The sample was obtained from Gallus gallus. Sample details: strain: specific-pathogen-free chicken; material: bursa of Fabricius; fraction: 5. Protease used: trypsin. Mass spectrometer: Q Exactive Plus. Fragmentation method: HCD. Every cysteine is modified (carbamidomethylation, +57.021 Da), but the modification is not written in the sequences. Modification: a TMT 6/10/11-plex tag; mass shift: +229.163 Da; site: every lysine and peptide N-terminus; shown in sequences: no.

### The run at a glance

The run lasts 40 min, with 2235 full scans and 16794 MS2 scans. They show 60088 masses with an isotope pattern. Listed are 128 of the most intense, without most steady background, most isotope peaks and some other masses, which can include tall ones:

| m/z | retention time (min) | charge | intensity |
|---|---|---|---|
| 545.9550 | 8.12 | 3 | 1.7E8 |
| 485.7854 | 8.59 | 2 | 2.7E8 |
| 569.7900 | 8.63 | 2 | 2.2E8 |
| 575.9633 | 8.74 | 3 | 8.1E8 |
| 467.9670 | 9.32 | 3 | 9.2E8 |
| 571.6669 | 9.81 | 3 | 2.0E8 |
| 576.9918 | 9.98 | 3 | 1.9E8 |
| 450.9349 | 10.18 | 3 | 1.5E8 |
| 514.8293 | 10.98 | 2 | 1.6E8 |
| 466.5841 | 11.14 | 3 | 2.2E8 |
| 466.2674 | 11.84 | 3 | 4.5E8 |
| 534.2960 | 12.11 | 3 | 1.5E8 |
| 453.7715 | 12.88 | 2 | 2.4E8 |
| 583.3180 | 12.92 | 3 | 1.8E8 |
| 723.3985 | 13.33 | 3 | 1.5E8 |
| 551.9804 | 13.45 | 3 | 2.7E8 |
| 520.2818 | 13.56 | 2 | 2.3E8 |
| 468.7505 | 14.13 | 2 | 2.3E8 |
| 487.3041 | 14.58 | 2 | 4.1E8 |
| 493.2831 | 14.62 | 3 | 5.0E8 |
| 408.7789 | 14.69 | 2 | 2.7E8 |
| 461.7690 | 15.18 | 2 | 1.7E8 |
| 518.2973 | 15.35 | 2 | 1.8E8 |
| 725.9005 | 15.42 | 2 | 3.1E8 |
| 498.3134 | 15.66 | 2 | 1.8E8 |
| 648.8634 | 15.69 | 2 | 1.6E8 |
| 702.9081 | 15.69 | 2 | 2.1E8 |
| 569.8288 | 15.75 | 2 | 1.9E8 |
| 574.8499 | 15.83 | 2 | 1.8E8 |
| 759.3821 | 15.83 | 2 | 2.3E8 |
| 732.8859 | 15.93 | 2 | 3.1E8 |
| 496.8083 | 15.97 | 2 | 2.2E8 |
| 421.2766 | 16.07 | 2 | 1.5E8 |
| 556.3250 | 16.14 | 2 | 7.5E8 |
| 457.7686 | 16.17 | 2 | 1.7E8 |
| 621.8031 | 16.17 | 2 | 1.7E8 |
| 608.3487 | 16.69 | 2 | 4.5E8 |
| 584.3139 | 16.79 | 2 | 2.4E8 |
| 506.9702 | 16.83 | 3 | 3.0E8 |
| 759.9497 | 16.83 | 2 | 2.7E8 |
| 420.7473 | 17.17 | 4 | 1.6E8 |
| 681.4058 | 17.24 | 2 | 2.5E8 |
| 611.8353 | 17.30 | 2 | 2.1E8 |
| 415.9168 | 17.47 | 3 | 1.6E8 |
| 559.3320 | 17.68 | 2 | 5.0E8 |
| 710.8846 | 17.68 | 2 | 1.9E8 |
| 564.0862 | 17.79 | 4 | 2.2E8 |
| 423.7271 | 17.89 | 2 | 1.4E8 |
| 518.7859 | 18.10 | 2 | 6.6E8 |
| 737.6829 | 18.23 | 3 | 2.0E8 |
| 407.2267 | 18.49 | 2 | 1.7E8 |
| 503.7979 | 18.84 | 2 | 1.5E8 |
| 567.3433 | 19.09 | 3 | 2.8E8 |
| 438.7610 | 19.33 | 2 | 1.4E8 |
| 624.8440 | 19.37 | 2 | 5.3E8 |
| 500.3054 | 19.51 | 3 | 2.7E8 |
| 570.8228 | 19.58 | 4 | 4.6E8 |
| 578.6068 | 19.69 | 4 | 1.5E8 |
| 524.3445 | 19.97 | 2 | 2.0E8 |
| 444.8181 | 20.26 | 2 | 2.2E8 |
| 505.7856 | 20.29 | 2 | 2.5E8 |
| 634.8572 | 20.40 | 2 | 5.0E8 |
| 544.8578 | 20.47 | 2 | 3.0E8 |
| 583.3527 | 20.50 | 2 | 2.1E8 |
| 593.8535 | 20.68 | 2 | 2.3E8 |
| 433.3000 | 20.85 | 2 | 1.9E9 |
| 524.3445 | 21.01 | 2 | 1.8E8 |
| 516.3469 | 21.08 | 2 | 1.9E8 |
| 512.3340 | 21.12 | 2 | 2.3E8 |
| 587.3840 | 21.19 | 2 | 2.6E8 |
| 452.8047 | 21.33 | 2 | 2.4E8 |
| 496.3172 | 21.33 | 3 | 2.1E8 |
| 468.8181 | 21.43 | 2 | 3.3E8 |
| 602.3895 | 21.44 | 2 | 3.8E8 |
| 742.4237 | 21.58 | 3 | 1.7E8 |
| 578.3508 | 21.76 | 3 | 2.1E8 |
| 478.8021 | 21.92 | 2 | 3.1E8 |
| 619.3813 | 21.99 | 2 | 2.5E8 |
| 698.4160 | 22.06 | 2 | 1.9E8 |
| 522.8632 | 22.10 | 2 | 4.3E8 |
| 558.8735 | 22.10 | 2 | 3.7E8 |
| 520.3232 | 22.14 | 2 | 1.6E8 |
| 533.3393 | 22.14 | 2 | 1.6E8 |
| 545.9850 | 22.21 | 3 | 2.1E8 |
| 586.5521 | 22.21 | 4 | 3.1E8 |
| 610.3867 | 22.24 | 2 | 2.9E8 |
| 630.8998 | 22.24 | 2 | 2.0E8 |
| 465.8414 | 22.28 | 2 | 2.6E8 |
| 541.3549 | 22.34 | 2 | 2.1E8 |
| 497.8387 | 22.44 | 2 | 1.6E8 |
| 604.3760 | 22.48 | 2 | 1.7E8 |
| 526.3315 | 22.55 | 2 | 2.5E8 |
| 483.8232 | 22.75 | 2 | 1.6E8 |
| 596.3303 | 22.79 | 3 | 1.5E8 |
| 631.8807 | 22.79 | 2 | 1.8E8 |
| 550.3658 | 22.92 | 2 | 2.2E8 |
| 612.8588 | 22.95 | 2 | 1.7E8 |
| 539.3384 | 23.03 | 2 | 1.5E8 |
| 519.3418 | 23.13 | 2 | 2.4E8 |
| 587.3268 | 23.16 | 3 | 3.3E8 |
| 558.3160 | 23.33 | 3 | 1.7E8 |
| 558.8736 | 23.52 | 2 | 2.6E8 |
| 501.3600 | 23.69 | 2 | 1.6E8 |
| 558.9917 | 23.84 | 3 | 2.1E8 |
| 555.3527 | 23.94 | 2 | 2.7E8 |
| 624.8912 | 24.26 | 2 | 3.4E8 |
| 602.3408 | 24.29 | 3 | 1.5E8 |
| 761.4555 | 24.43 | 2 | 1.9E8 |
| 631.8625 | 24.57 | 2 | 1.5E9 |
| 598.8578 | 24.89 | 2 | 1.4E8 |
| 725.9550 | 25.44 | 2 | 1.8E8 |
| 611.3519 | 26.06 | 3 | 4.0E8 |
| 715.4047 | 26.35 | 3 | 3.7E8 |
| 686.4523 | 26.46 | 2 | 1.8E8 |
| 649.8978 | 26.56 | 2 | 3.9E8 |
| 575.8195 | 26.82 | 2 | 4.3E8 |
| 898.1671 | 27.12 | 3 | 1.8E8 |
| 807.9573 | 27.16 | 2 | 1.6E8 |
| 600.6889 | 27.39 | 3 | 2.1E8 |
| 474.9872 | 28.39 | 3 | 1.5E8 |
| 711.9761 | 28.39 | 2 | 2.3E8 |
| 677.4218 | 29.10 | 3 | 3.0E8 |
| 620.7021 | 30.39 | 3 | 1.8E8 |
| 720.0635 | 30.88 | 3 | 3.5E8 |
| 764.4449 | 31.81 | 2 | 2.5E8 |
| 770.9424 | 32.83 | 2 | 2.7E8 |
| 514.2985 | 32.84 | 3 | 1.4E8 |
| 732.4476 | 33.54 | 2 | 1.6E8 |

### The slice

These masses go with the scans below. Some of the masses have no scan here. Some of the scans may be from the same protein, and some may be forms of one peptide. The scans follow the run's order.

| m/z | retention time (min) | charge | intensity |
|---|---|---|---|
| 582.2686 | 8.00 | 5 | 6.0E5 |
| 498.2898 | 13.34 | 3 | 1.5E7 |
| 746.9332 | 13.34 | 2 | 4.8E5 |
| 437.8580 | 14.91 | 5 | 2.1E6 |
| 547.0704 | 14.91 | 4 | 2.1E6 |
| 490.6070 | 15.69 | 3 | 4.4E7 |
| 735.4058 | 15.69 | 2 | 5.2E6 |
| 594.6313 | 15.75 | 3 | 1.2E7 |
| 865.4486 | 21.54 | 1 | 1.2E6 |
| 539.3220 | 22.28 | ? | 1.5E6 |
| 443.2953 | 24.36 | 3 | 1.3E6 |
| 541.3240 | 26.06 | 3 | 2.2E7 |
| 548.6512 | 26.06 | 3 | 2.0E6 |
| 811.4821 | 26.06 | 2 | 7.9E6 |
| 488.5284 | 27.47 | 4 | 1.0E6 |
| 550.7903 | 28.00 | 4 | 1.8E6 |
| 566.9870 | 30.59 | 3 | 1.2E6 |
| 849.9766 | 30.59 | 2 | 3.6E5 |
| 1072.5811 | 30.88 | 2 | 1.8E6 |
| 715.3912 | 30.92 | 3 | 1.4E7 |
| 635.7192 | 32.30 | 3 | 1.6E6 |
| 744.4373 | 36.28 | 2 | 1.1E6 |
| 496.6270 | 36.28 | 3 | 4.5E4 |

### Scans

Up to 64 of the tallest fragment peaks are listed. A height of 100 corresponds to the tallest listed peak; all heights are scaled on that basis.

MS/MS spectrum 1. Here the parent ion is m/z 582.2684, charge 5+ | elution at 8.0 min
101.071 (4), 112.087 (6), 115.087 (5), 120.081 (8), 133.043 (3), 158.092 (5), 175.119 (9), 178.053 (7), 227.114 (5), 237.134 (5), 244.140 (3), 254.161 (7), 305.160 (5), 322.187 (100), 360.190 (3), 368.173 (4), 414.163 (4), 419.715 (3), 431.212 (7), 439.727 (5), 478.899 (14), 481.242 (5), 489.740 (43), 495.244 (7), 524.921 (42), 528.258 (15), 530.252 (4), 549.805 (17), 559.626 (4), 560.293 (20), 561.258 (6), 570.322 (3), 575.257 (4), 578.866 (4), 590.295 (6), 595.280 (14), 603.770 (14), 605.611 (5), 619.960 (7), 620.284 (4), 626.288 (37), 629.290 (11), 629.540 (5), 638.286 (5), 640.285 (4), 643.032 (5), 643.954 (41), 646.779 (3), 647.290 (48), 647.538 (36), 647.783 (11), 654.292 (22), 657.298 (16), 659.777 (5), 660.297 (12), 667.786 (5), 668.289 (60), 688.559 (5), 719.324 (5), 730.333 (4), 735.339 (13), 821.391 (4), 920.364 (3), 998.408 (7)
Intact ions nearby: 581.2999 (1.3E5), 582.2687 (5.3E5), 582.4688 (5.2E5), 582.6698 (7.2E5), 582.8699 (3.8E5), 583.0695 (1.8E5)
Fragment ions: 175.12 (y1); 322.19 (y2); 638.29 (y6); 735.34 (y7); 368.17 (y7++); 489.74 (y9++); 660.30 (y12++); 524.92 (y14+++); 640.29 (y17+++); 431.21 (b5++); 495.24 (b6++); 575.26 (b7++); 603.77 (b8++); 668.29 (b9++); 530.25 (b11+++); 605.61 (b13+++); 643.95 (b14+++); 158.09 (y1-NH3); 305.16 (y2-NH3); 570.32 (b3-NH3); 659.78 (b9-NH3++); 578.87 (p-NH3^5); 244.14 (int SR); 254.16 (int PR); 414.16 (int PSGGD); 595.28 (int PRPED); 101.07 (imm(Q)); 112.09 (imm(R-NH3)); 120.08 (imm(F)); 133.04 (imm(C(cam)))
Putative peptide: RNSCNQCGEPRPEDSRPSGGDFR
Assignment confidence: confident
Source protein: TATA-box binding protein associated factor 15 (TAF15, E1BT66)

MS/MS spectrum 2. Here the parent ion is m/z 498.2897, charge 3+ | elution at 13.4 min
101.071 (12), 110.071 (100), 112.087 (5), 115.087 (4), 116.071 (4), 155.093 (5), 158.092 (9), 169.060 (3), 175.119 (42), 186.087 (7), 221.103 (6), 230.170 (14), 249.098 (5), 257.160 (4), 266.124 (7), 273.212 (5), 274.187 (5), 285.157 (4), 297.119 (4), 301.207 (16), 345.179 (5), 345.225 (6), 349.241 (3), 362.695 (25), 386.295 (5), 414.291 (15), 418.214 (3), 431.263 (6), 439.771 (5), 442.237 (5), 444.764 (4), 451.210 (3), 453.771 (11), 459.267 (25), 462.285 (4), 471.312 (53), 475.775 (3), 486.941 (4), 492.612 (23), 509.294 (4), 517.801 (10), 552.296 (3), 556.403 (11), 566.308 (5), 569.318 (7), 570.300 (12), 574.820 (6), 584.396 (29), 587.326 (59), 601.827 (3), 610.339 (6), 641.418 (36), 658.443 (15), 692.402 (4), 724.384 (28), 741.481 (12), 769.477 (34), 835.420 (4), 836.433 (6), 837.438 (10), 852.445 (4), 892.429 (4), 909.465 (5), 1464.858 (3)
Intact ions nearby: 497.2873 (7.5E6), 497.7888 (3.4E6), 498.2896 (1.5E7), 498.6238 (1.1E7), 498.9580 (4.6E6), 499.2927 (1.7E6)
Fragment ions: 175.12 (y1); 274.19 (y2); 345.23 (y3); 459.27 (y4); 587.33 (y5); 724.38 (y6); 362.70 (y6++); 852.45 (y7); 909.47 (y8); 301.21 (b1); 414.29 (b2); 471.31 (b3); 584.40 (b4); 641.42 (b5); 769.48 (b6); 453.77 (b7++); 517.80 (b8++); 574.82 (b9++); 610.34 (b10++); 158.09 (y1-NH3); 257.16 (y2-NH3); 442.24 (y4-NH3); 570.30 (y5-NH3); 835.42 (y7-NH3); 418.21 (y7-NH3++); 892.43 (y8-NH3); 444.76 (b7-H2O++); 566.31 (b9-NH3++); 601.83 (b10-NH3++); 273.21 (a1); 386.30 (a2); 556.40 (a4); 741.48 (a6); 492.61 (p-NH3+++); 186.09 (int GQ); 266.12 (int QH); 285.16 (int NAV); 101.07 (imm(Q)); 110.07 (imm(H)); 112.09 (imm(R-NH3)); 230.17 (cleaved tag)
Putative peptide: ALGLGQHQNAVR
Assignment confidence: confident
Source protein: Calpain-1 catalytic subunit (O42133)

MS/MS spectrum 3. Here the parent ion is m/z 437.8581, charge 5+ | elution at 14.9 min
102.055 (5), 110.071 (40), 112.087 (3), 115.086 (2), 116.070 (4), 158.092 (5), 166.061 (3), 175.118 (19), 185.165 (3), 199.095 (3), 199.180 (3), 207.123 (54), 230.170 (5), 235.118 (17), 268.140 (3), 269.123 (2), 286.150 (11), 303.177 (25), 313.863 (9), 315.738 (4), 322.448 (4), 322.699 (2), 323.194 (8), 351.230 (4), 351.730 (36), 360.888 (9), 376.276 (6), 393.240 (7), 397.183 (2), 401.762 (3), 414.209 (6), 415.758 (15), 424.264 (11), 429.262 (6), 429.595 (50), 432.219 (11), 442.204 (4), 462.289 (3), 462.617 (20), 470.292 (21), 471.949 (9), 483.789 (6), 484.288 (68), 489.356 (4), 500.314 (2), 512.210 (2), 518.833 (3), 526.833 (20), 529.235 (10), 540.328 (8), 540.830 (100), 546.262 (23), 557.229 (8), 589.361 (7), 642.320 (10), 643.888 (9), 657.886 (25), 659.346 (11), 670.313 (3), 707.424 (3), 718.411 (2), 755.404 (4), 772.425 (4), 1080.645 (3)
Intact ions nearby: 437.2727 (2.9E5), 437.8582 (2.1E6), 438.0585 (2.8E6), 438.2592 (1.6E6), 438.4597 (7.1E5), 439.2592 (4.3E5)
Fragment ions: 175.12 (y1); 303.18 (y2); 432.22 (y3); 546.26 (y4); 659.35 (y5); 772.43 (y6); 351.73 (b2++); 415.76 (b3++); 484.29 (b4++); 323.19 (b4+++); 1080.65 (b5); 540.83 (b5++); 360.89 (b5+++); 589.36 (b6++); 393.24 (b6+++); 657.89 (b7++); 707.42 (b8++); 471.95 (b8+++); 158.09 (y1-NH3); 286.15 (y2-NH3); 414.21 (y3-H2O); 529.24 (y4-NH3); 642.32 (y5-NH3); 755.40 (y6-NH3); 207.12 (int PH-CO); 235.12 (int PH); 102.06 (imm(E)); 110.07 (imm(H)); 112.09 (imm(R-NH3)); 230.17 (cleaved tag)
Putative peptide: KDQHLPHVIINEQR
Assignment confidence: confident
Source protein: UTP14A small subunit processome component (UTP14A, A0A8V0YPS6)

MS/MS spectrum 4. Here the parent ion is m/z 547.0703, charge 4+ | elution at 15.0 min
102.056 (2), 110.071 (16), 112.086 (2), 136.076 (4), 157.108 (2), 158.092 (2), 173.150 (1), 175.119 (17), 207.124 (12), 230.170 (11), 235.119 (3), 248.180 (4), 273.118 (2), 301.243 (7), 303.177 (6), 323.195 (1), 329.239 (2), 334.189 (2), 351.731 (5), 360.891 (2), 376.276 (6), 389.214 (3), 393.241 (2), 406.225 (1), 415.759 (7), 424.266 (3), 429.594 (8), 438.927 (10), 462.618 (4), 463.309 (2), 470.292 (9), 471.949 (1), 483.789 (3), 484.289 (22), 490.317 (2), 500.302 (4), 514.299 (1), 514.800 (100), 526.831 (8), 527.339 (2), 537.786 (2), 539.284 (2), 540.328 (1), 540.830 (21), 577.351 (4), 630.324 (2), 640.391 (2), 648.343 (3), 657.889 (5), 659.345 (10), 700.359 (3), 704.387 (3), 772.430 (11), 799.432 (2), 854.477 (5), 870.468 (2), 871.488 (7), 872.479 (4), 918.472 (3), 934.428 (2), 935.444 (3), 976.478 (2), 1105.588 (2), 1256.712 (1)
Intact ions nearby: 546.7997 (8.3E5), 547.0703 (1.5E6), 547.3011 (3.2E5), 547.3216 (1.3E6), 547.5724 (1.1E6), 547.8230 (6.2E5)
The same neutral mass as scan 3, at another charge and at about the same time. Shared peaks include scan 3's b5+++, b6+++, b7++, b8+++, y1, y2, y5 and y6.
Fragment ions: 175.12 (y1); 303.18 (y2); 659.35 (y5); 772.43 (y6); 351.73 (b2++); 415.76 (b3++); 484.29 (b4++); 323.20 (b4+++); 540.83 (b5++); 360.89 (b5+++); 393.24 (b6+++); 657.89 (b7++); 438.93 (b7+++); 471.95 (b8+++); 157.11 (y1-H2O); 158.09 (y1-NH3); 854.48 (y7-NH3); 334.19 (int PHV); 102.06 (imm(E)); 110.07 (imm(H)); 112.09 (imm(R-NH3)); 230.17 (cleaved tag)
Putative peptide: KDQHLPHVIINEQR
Assignment confidence: confident
Source protein: UTP14A small subunit processome component (UTP14A, A0A8V0YPS6)

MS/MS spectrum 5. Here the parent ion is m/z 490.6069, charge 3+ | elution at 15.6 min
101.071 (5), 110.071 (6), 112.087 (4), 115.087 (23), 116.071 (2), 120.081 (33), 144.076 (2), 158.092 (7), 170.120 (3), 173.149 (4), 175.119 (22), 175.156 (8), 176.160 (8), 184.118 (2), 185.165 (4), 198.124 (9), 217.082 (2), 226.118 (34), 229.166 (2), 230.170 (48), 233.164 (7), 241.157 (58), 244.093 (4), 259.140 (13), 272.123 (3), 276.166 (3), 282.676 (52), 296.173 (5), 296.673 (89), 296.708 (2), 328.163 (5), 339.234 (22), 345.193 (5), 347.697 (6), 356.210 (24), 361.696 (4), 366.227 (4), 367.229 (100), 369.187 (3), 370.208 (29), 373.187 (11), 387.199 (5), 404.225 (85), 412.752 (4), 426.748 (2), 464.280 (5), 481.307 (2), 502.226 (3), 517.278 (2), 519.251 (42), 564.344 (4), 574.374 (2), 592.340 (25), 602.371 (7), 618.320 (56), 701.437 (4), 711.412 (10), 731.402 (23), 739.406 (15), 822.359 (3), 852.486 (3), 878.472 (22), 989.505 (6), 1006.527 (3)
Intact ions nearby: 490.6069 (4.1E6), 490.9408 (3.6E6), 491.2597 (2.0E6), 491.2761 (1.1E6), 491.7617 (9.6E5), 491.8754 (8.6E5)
Fragment ions: 175.12 (y1); 276.17 (y2); 404.23 (y4); 519.25 (y5); 618.32 (y6); 731.40 (y7); 878.47 (y8); 1006.53 (y9); 367.23 (b1); 184.12 (b1++); 464.28 (b2); 592.34 (b3); 296.67 (b3++); 739.41 (b4); 370.21 (b4++); 852.49 (b5); 426.75 (b5++); 158.09 (y1-NH3); 259.14 (y2-NH3); 387.20 (y4-NH3); 502.23 (y5-NH3); 989.51 (y9-NH3); 361.70 (b4-NH3++); 339.23 (a1); 564.34 (a3); 711.41 (a4); 198.12 (int PQ-CO); 226.12 (int PQ); 244.09 (int DGA); 272.12 (int VDG); 373.19 (int PQF); 101.07 (imm(Q)); 110.07 (imm(H)); 112.09 (imm(R-NH3)); 120.08 (imm(F)); 230.17 (cleaved tag)
Putative peptide: HPQFIVDGATR
Assignment confidence: confident
Source protein: Calpain-1 catalytic subunit (O42133)

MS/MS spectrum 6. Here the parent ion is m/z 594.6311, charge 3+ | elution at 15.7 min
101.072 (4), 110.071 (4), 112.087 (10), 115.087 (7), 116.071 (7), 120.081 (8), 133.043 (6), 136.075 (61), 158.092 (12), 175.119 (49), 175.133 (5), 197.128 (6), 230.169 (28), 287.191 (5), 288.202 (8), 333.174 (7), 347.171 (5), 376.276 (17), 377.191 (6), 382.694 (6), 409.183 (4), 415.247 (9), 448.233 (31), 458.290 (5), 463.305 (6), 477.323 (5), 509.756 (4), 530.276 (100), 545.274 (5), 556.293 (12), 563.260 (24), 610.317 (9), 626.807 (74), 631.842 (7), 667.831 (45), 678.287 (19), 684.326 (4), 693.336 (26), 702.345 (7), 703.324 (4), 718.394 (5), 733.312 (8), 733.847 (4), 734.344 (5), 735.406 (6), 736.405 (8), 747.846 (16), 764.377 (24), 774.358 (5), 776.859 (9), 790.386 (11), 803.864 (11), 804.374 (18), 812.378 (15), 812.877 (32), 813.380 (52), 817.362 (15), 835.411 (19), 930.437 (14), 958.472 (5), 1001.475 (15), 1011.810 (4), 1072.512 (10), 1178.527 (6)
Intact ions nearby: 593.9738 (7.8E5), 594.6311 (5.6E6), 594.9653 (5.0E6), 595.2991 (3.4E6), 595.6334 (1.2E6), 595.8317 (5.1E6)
Fragment ions: 175.12 (y1); 288.20 (y2); 448.23 (y3); 563.26 (y4); 678.29 (y5); 509.76 (y8++); 545.27 (y9++); 626.81 (y10++); 684.33 (y11++); 287.19 (b1); 415.25 (b2); 530.28 (b3); 693.34 (b4); 764.38 (b5); 835.41 (b6); 610.32 (b9++); 667.83 (b10++); 747.85 (b11++); 158.09 (y1-NH3); 817.36 (y6-NH3); 409.18 (y6-NH3++); 930.44 (y7-NH3); 1001.48 (y8-NH3); 1072.51 (y9-NH3); 101.07 (imm(Q)); 112.09 (imm(R-NH3)); 133.04 (imm(C(cam))); 136.08 (imm(Y)); 230.17 (cleaved tag)
Putative peptide: GQDYAALRDDCLR
Assignment confidence: confident
Source protein: Calpain-1 catalytic subunit (O42133)

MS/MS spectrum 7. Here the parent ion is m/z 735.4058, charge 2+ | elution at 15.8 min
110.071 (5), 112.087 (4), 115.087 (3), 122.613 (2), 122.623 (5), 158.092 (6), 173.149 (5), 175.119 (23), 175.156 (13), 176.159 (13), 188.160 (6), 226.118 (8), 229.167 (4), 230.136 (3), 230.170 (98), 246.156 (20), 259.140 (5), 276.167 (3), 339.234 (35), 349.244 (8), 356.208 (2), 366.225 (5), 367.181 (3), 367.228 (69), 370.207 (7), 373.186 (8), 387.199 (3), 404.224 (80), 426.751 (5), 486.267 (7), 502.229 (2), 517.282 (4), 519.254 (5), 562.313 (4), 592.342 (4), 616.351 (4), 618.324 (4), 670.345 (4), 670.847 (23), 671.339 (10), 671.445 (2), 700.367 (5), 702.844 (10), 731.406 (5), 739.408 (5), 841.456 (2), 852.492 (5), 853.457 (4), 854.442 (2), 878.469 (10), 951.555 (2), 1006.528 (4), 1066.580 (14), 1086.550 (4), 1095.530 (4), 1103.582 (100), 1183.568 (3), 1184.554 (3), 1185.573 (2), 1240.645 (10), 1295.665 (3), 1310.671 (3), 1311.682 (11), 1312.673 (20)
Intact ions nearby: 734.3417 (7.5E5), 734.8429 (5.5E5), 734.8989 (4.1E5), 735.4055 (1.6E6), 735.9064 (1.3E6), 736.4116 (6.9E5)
Same neutral mass as scan 5, at another charge and at about the same time. The peaks in common include scan 5's y1, y2, y4, y5, y6, y7, y8 and y9.
Fragment ions: 175.12 (y1); 276.17 (y2); 404.22 (y4); 519.25 (y5); 618.32 (y6); 731.41 (y7); 878.47 (y8); 1006.53 (y9); 1103.58 (y10); 367.23 (b1); 592.34 (b3); 739.41 (b4); 852.49 (b5); 426.75 (b5++); 951.56 (b6); 1066.58 (b7); 562.31 (b8++); 158.09 (y1-NH3); 259.14 (y2-NH3); 387.20 (y4-NH3); 502.23 (y5-NH3); 1086.55 (y10-NH3); 339.23 (a1); 226.12 (int PQ); 373.19 (int PQF); 486.27 (int PQFI); 700.37 (int PQFIVD); 110.07 (imm(H)); 112.09 (imm(R-NH3)); 230.17 (cleaved tag)
Putative peptide: HPQFIVDGATR
Assignment confidence: confident
Source protein: Calpain-1 catalytic subunit (O42133)

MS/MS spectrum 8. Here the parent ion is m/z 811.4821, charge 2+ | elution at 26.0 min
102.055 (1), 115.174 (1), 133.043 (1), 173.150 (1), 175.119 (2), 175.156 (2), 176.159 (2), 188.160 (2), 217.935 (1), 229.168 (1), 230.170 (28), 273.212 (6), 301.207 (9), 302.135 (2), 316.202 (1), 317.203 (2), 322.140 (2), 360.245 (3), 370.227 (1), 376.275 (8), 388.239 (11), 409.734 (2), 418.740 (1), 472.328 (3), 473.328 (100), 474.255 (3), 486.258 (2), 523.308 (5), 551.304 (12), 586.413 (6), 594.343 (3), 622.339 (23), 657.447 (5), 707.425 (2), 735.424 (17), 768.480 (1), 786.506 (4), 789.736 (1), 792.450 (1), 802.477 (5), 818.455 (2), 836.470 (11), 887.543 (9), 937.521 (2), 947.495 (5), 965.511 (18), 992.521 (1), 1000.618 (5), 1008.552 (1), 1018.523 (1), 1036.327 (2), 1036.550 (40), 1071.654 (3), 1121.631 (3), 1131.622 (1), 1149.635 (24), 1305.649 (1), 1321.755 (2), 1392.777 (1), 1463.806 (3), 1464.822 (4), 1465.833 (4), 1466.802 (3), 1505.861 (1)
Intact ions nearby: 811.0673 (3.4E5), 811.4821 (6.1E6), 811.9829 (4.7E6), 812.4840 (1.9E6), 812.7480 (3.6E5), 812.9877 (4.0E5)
Fragment ions: 376.28 (y1); 473.33 (y2); 586.41 (y3); 657.45 (y4); 887.54 (y6); 1000.62 (y7); 1071.65 (y8); 1321.76 (y10); 301.21 (b1); 388.24 (b2); 551.30 (b3); 622.34 (b4); 735.42 (b5); 836.47 (b6); 965.51 (b7); 1036.55 (b8); 1149.64 (b9); 768.48 (y5-H2O); 370.23 (b2-H2O); 818.46 (b6-H2O); 947.50 (b7-H2O); 1131.62 (b9-H2O); 273.21 (a1); 360.25 (a2); 523.31 (a3); 594.34 (a4); 707.43 (a5); 937.52 (a7); 1008.55 (a8); 802.48 (p-H2O++); 302.14 (int TEA); 322.14 (int SYA); 102.06 (imm(E)); 230.17 (cleaved tag)
Putative peptide: ASYALTEAIPK
Assignment confidence: confident
Source protein: Xaa-Pro aminopeptidase 1 (XPNPEP1, A0A8V0ZD89)

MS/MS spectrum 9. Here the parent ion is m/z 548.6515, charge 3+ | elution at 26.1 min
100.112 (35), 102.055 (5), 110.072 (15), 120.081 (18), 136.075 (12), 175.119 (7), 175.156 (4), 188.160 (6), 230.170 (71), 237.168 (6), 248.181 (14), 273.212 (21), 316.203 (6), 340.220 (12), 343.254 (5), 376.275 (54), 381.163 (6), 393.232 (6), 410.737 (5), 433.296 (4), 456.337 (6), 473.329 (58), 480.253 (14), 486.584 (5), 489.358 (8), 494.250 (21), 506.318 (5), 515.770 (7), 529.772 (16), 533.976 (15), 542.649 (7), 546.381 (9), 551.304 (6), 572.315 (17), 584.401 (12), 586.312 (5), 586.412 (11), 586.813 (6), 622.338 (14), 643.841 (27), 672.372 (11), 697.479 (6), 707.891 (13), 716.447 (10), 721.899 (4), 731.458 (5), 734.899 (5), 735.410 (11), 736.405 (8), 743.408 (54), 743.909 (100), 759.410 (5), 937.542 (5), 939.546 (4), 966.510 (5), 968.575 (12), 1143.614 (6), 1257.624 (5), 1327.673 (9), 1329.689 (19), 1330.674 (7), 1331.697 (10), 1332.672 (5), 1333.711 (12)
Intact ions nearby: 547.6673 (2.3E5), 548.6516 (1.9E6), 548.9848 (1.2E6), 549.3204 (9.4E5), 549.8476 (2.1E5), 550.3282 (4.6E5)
Relative to scan 8, this peptide measures about 21.98 Da heavier. Shared peaks include scan 8's b3, b4, y1, y2 and y3.
Fragment ions: 376.28 (y1); 473.33 (y2); 237.17 (y2++); 586.41 (y3); 672.37 (y10++); 551.30 (b3); 622.34 (b4); 273.21 (a1); 542.65 (p-H2O+++); 136.08 (imm(Y)); 230.17 (cleaved tag)
Putative peptide: ASYALTEAIPK plus a sodium ion in place of a proton (+21.982 Da), site not determined
Assignment confidence: probable
Source protein: Xaa-Pro aminopeptidase 1 (XPNPEP1, A0A8V0ZD89)

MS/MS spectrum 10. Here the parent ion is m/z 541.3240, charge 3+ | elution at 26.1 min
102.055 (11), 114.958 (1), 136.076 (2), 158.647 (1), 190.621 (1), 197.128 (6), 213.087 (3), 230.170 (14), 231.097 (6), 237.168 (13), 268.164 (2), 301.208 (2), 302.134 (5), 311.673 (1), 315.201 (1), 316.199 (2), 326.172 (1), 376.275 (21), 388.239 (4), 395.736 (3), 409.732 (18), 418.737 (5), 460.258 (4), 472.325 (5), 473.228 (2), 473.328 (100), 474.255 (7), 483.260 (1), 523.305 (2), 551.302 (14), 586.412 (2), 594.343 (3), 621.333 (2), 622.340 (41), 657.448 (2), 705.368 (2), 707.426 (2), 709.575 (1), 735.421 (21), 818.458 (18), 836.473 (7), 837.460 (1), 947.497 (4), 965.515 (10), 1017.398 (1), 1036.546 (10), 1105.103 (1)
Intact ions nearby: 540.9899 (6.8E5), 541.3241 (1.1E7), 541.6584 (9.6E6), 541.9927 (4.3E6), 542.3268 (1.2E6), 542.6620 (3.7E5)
Same neutral mass as scan 8, at another charge and at about the same time. Shared peaks include scan 8's b5, b6, b7, b8, y1, y2, y3 and y4.
Fragment ions: 376.28 (y1); 473.33 (y2); 237.17 (y2++); 586.41 (y3); 657.45 (y4); 301.21 (b1); 388.24 (b2); 551.30 (b3); 622.34 (b4); 735.42 (b5); 836.47 (b6); 965.52 (b7); 1036.55 (b8); 818.46 (b6-H2O); 947.50 (b7-H2O); 523.31 (a3); 594.34 (a4); 707.43 (a5); 213.09 (int TE-H2O); 231.10 (int TE); 302.13 (int TEA); 102.06 (imm(E)); 136.08 (imm(Y)); 230.17 (cleaved tag)
Putative peptide: ASYALTEAIPK
Assignment confidence: confident
Source protein: Xaa-Pro aminopeptidase 1 (XPNPEP1, A0A8V0ZD89)

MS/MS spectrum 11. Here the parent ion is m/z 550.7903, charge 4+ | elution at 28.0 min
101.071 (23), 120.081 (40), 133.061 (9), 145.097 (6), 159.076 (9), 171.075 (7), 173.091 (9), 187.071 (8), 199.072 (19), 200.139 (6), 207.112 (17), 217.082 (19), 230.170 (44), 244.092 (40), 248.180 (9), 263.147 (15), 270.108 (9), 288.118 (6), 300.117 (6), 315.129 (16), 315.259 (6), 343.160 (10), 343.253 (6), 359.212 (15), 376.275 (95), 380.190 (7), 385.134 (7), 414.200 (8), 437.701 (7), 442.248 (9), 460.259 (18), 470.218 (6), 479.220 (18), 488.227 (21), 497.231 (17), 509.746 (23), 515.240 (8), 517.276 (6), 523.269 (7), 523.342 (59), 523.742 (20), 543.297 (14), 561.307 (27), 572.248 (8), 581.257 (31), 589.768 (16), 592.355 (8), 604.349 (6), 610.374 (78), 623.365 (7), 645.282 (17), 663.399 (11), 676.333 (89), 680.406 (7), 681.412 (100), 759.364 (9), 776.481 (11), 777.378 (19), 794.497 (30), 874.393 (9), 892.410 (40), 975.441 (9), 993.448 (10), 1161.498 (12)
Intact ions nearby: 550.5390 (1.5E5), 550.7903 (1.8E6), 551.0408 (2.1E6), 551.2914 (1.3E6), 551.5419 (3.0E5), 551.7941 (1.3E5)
Fragment ions: 376.28 (y1); 523.34 (y2); 610.37 (y3); 681.41 (y4); 794.50 (y5); 604.35 (y9++); 359.21 (b1); 460.26 (b2); 561.31 (b3); 676.33 (b4); 777.38 (b5); 892.41 (b6); 993.45 (b7); 663.40 (y4-H2O); 776.48 (y5-H2O); 442.25 (b2-H2O); 543.30 (b3-H2O); 759.36 (b5-H2O); 874.39 (b6-H2O); 975.44 (b7-H2O); 1161.50 (b9-H2O); 145.10 (int TA-CO); 159.08 (int AS); 173.09 (int TA); 187.07 (int AD); 199.07 (int TD-H2O); 217.08 (int TD); 244.09 (int DQ); 270.11 (int DTA-H2O); 288.12 (int DTA); 315.13 (int ADQ); 343.16 (int DQV); 414.20 (int ADQV); 101.07 (imm(Q)); 120.08 (imm(F)); 230.17 (cleaved tag)
Putative peptide: ETTDTDTADQVIASFK
Assignment confidence: confident
Source protein: Alpha-actinin-4 (ACTN4, Q90734)

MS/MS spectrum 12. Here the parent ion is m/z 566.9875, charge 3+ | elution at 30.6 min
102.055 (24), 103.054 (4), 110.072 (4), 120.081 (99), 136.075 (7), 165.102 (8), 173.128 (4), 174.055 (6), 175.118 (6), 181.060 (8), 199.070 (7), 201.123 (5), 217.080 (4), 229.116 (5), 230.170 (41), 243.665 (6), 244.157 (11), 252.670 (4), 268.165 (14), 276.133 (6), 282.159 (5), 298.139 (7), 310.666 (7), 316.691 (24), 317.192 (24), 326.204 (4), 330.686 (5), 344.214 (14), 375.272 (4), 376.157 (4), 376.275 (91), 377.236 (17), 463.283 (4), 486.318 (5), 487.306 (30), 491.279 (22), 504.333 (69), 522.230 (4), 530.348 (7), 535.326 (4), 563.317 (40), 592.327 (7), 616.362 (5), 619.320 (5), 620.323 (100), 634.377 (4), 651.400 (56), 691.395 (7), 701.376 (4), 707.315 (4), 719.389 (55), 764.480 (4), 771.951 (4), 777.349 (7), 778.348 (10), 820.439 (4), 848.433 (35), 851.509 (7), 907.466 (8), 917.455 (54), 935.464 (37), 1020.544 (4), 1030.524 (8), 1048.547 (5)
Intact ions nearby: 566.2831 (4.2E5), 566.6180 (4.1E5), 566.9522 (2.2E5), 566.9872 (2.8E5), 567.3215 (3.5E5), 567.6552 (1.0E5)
Fragment ions: 376.28 (y1); 504.33 (y2); 252.67 (y2++); 651.40 (y3); 326.20 (y3++); 764.48 (y4); 851.51 (y5); 344.21 (b1); 491.28 (b2); 620.32 (b3); 719.39 (b4); 848.43 (b5); 935.46 (b6); 1048.55 (b7); 487.31 (y2-NH3); 244.16 (y2-NH3++); 634.38 (y3-NH3); 701.38 (b4-H2O); 917.46 (b6-H2O); 463.28 (a2); 592.33 (a3); 691.40 (a4); 820.44 (a5); 907.47 (a6); 173.13 (int SL-CO); 199.07 (int ES-H2O); 201.12 (int SL); 217.08 (int ES); 229.12 (int EV); 276.13 (int FQ); 102.06 (imm(E)); 120.08 (imm(F)); 230.17 (cleaved tag)
Putative peptide: NFEVESLFQK
Assignment confidence: confident
Source protein: Mitogen-activated protein kinase kinase kinase 1 (MAP3K1, A0A8V0YIE3)

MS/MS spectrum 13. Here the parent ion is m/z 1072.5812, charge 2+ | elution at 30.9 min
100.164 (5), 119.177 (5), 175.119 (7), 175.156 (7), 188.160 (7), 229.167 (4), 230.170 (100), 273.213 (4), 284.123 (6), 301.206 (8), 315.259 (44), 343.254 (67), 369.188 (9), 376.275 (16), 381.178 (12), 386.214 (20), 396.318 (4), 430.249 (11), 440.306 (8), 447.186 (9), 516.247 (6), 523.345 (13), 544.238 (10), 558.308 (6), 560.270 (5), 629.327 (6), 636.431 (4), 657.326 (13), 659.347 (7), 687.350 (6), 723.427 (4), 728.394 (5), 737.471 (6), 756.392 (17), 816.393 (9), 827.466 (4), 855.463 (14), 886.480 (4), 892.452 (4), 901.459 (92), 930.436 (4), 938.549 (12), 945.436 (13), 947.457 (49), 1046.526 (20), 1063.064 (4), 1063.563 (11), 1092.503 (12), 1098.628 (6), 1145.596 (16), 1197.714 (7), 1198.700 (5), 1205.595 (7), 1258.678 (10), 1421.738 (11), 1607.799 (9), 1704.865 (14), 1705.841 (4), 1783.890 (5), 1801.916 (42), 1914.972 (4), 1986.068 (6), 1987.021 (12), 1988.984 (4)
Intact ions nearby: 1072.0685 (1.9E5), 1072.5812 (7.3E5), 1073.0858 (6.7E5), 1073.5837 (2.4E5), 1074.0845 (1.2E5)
Fragment ions: 175.12 (y1); 386.21 (y3); 947.46 (y8); 1046.53 (y9); 1145.60 (y10); 1258.68 (y11); 1421.74 (y12); 1607.80 (y14); 1704.87 (y15); 1801.92 (y16); 901.46 (y16++); 343.25 (b1); 440.31 (b2); 723.43 (b5); 886.48 (b6); 1098.63 (b8); 1197.71 (b9); 369.19 (y3-NH3); 930.44 (y8-NH3); 1783.89 (y16-H2O); 892.45 (y16-H2O++); 315.26 (a1); 284.12 (int PGE); 381.18 (int PPGE); 447.19 (int PGEY); 544.24 (int PPGEY); 560.27 (int PGEYI); 657.33 (int PPGEYI); 230.17 (cleaved tag)
Putative peptide: LPPGEYIVVPSTFEPNR
Assignment confidence: confident
Source protein: Calpain-1 catalytic subunit (O42133)

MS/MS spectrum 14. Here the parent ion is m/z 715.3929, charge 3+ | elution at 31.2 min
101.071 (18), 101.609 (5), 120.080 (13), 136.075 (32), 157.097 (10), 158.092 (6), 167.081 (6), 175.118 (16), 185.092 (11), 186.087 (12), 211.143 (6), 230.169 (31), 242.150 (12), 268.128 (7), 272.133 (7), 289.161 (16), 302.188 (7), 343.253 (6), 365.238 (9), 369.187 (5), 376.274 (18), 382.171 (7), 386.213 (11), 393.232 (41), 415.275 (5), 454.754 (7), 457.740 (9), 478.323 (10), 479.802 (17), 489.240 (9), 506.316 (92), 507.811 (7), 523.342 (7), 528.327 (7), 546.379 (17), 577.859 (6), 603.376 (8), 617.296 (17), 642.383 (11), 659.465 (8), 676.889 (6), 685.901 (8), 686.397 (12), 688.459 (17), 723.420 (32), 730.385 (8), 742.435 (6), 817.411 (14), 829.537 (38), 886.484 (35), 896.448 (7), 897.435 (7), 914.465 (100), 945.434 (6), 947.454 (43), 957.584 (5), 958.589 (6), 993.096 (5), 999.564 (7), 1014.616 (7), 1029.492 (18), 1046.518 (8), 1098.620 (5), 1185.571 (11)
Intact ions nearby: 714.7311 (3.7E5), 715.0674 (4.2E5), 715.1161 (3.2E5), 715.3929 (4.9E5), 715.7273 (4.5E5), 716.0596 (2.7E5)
The same neutral mass as scan 13, at another charge and at about the same time. The peaks in common include that scan's b1, b5, b6, y1, y3, y8 and y9.
Fragment ions: 175.12 (y1); 289.16 (y2); 386.21 (y3); 947.45 (y8); 1046.52 (y9); 343.25 (b1); 723.42 (b5); 886.48 (b6); 999.56 (b7); 158.09 (y1-NH3); 272.13 (y2-NH3); 369.19 (y3-NH3); 1029.49 (y9-NH3); 120.08 (imm(F)); 136.08 (imm(Y)); 230.17 (cleaved tag)
Putative peptide: LPPGEYIVVPSTFEPNR
Assignment confidence: confident
Source protein: Calpain-1 catalytic subunit (O42133)

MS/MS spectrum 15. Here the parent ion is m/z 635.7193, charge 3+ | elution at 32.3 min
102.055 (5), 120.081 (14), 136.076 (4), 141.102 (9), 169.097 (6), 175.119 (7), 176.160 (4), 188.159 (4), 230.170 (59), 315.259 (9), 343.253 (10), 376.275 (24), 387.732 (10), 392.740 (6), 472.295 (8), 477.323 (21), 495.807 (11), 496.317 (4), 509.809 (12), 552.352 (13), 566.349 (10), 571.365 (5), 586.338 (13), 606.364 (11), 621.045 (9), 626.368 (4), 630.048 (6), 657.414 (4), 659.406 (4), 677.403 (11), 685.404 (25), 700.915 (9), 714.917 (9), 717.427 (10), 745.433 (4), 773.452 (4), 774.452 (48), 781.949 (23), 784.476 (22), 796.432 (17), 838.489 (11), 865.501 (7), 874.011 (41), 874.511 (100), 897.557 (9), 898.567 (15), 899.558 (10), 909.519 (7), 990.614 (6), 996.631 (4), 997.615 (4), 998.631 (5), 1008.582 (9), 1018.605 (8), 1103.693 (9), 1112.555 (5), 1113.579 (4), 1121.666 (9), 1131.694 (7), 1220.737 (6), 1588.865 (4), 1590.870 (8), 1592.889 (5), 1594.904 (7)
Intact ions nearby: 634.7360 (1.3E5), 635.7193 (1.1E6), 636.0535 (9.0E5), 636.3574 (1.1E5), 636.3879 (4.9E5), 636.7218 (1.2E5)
Fragment ions: no ion series assigned
Putative peptide: not identified

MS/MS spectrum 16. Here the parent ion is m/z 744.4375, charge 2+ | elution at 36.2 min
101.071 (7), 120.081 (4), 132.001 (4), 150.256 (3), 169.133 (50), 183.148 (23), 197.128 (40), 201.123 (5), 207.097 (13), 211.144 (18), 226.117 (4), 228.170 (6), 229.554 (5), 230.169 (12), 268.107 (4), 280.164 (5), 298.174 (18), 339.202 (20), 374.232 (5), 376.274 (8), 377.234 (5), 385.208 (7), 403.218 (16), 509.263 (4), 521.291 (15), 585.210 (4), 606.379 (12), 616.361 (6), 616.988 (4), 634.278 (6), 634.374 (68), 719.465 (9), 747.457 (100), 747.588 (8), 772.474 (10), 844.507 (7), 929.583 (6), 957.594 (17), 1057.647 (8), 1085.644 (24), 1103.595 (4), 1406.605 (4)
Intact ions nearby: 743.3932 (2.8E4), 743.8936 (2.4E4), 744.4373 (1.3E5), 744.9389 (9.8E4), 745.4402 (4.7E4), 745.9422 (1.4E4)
Fragment ions: 207.10 (y2); 403.22 (y4); 377.23 (b1); 521.29 (b3); 634.37 (b4); 747.46 (b5); 844.51 (b6); 957.59 (b7); 1085.64 (b8); 385.21 (y4-H2O); 616.36 (b4-H2O); 606.38 (a4); 719.47 (a5); 169.13 (int PV-CO); 183.15 (int LP-CO); 197.13 (int PV); 201.12 (int SL); 211.14 (int LP); 226.12 (int QP); 280.16 (int PVT-H2O); 298.17 (int PVT); 339.20 (int PIQ); 101.07 (imm(Q)); 120.08 (imm(F)); 230.17 (cleaved tag)
Putative peptide: FGSLLPIQPVTS
Assignment confidence: confident
Source protein: Serine/threonine-protein phosphatase 2A activator (PTPA, A0A8V1ALG1)

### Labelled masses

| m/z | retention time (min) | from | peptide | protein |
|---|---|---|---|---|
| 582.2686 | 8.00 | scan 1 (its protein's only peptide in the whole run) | RNSCNQCGEPRPEDSRPSGGDFR | TAF15 (rests on one peptide) |
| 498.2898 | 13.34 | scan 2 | ALGLGQHQNAVR | Calpain-1 catalytic subunit (O42133) |
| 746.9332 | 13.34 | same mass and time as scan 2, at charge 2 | ALGLGQHQNAVR | Calpain-1 catalytic subunit (O42133) |
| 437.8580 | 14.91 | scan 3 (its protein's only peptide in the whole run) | KDQHLPHVIINEQR | UTP14A (rests on one peptide) |
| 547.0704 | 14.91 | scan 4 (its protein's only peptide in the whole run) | KDQHLPHVIINEQR | UTP14A (rests on one peptide) |
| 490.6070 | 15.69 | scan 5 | HPQFIVDGATR | Calpain-1 catalytic subunit (O42133) |
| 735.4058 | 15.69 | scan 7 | HPQFIVDGATR | Calpain-1 catalytic subunit (O42133) |
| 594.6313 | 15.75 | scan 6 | GQDYAALRDDCLR | Calpain-1 catalytic subunit (O42133) |
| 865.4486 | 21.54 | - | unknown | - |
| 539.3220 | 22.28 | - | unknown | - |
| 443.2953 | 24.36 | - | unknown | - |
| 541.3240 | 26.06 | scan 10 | ASYALTEAIPK | XPNPEP1 |
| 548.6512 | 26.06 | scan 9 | ASYALTEAIPK, carrying a sodium ion in place of a proton (+21.982 Da) at an undetermined site | XPNPEP1 |
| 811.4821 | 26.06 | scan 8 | ASYALTEAIPK | XPNPEP1 |
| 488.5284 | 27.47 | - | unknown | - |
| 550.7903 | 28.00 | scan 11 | ETTDTDTADQVIASFK | ACTN4 |
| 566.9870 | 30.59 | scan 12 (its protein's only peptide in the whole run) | NFEVESLFQK | MAP3K1 (rests on one peptide) |
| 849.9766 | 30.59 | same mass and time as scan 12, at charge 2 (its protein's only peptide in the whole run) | NFEVESLFQK | MAP3K1 (rests on one peptide) |
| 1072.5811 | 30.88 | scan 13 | LPPGEYIVVPSTFEPNR | Calpain-1 catalytic subunit (O42133) |
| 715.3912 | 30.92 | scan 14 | LPPGEYIVVPSTFEPNR | Calpain-1 catalytic subunit (O42133) |
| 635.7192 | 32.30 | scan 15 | unknown | - |
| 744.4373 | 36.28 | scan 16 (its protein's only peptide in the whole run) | FGSLLPIQPVTS | PTPA (rests on one peptide) |
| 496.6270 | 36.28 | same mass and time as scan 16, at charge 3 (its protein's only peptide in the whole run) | FGSLLPIQPVTS | PTPA (rests on one peptide) |

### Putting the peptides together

- Scans 2, 5, 6, 7, 13 and 14: 4 peptides of Calpain-1 catalytic subunit (O42133). These scans cover residues 25-36, 39-51, 94-104 and 490-506 of its 715 residues.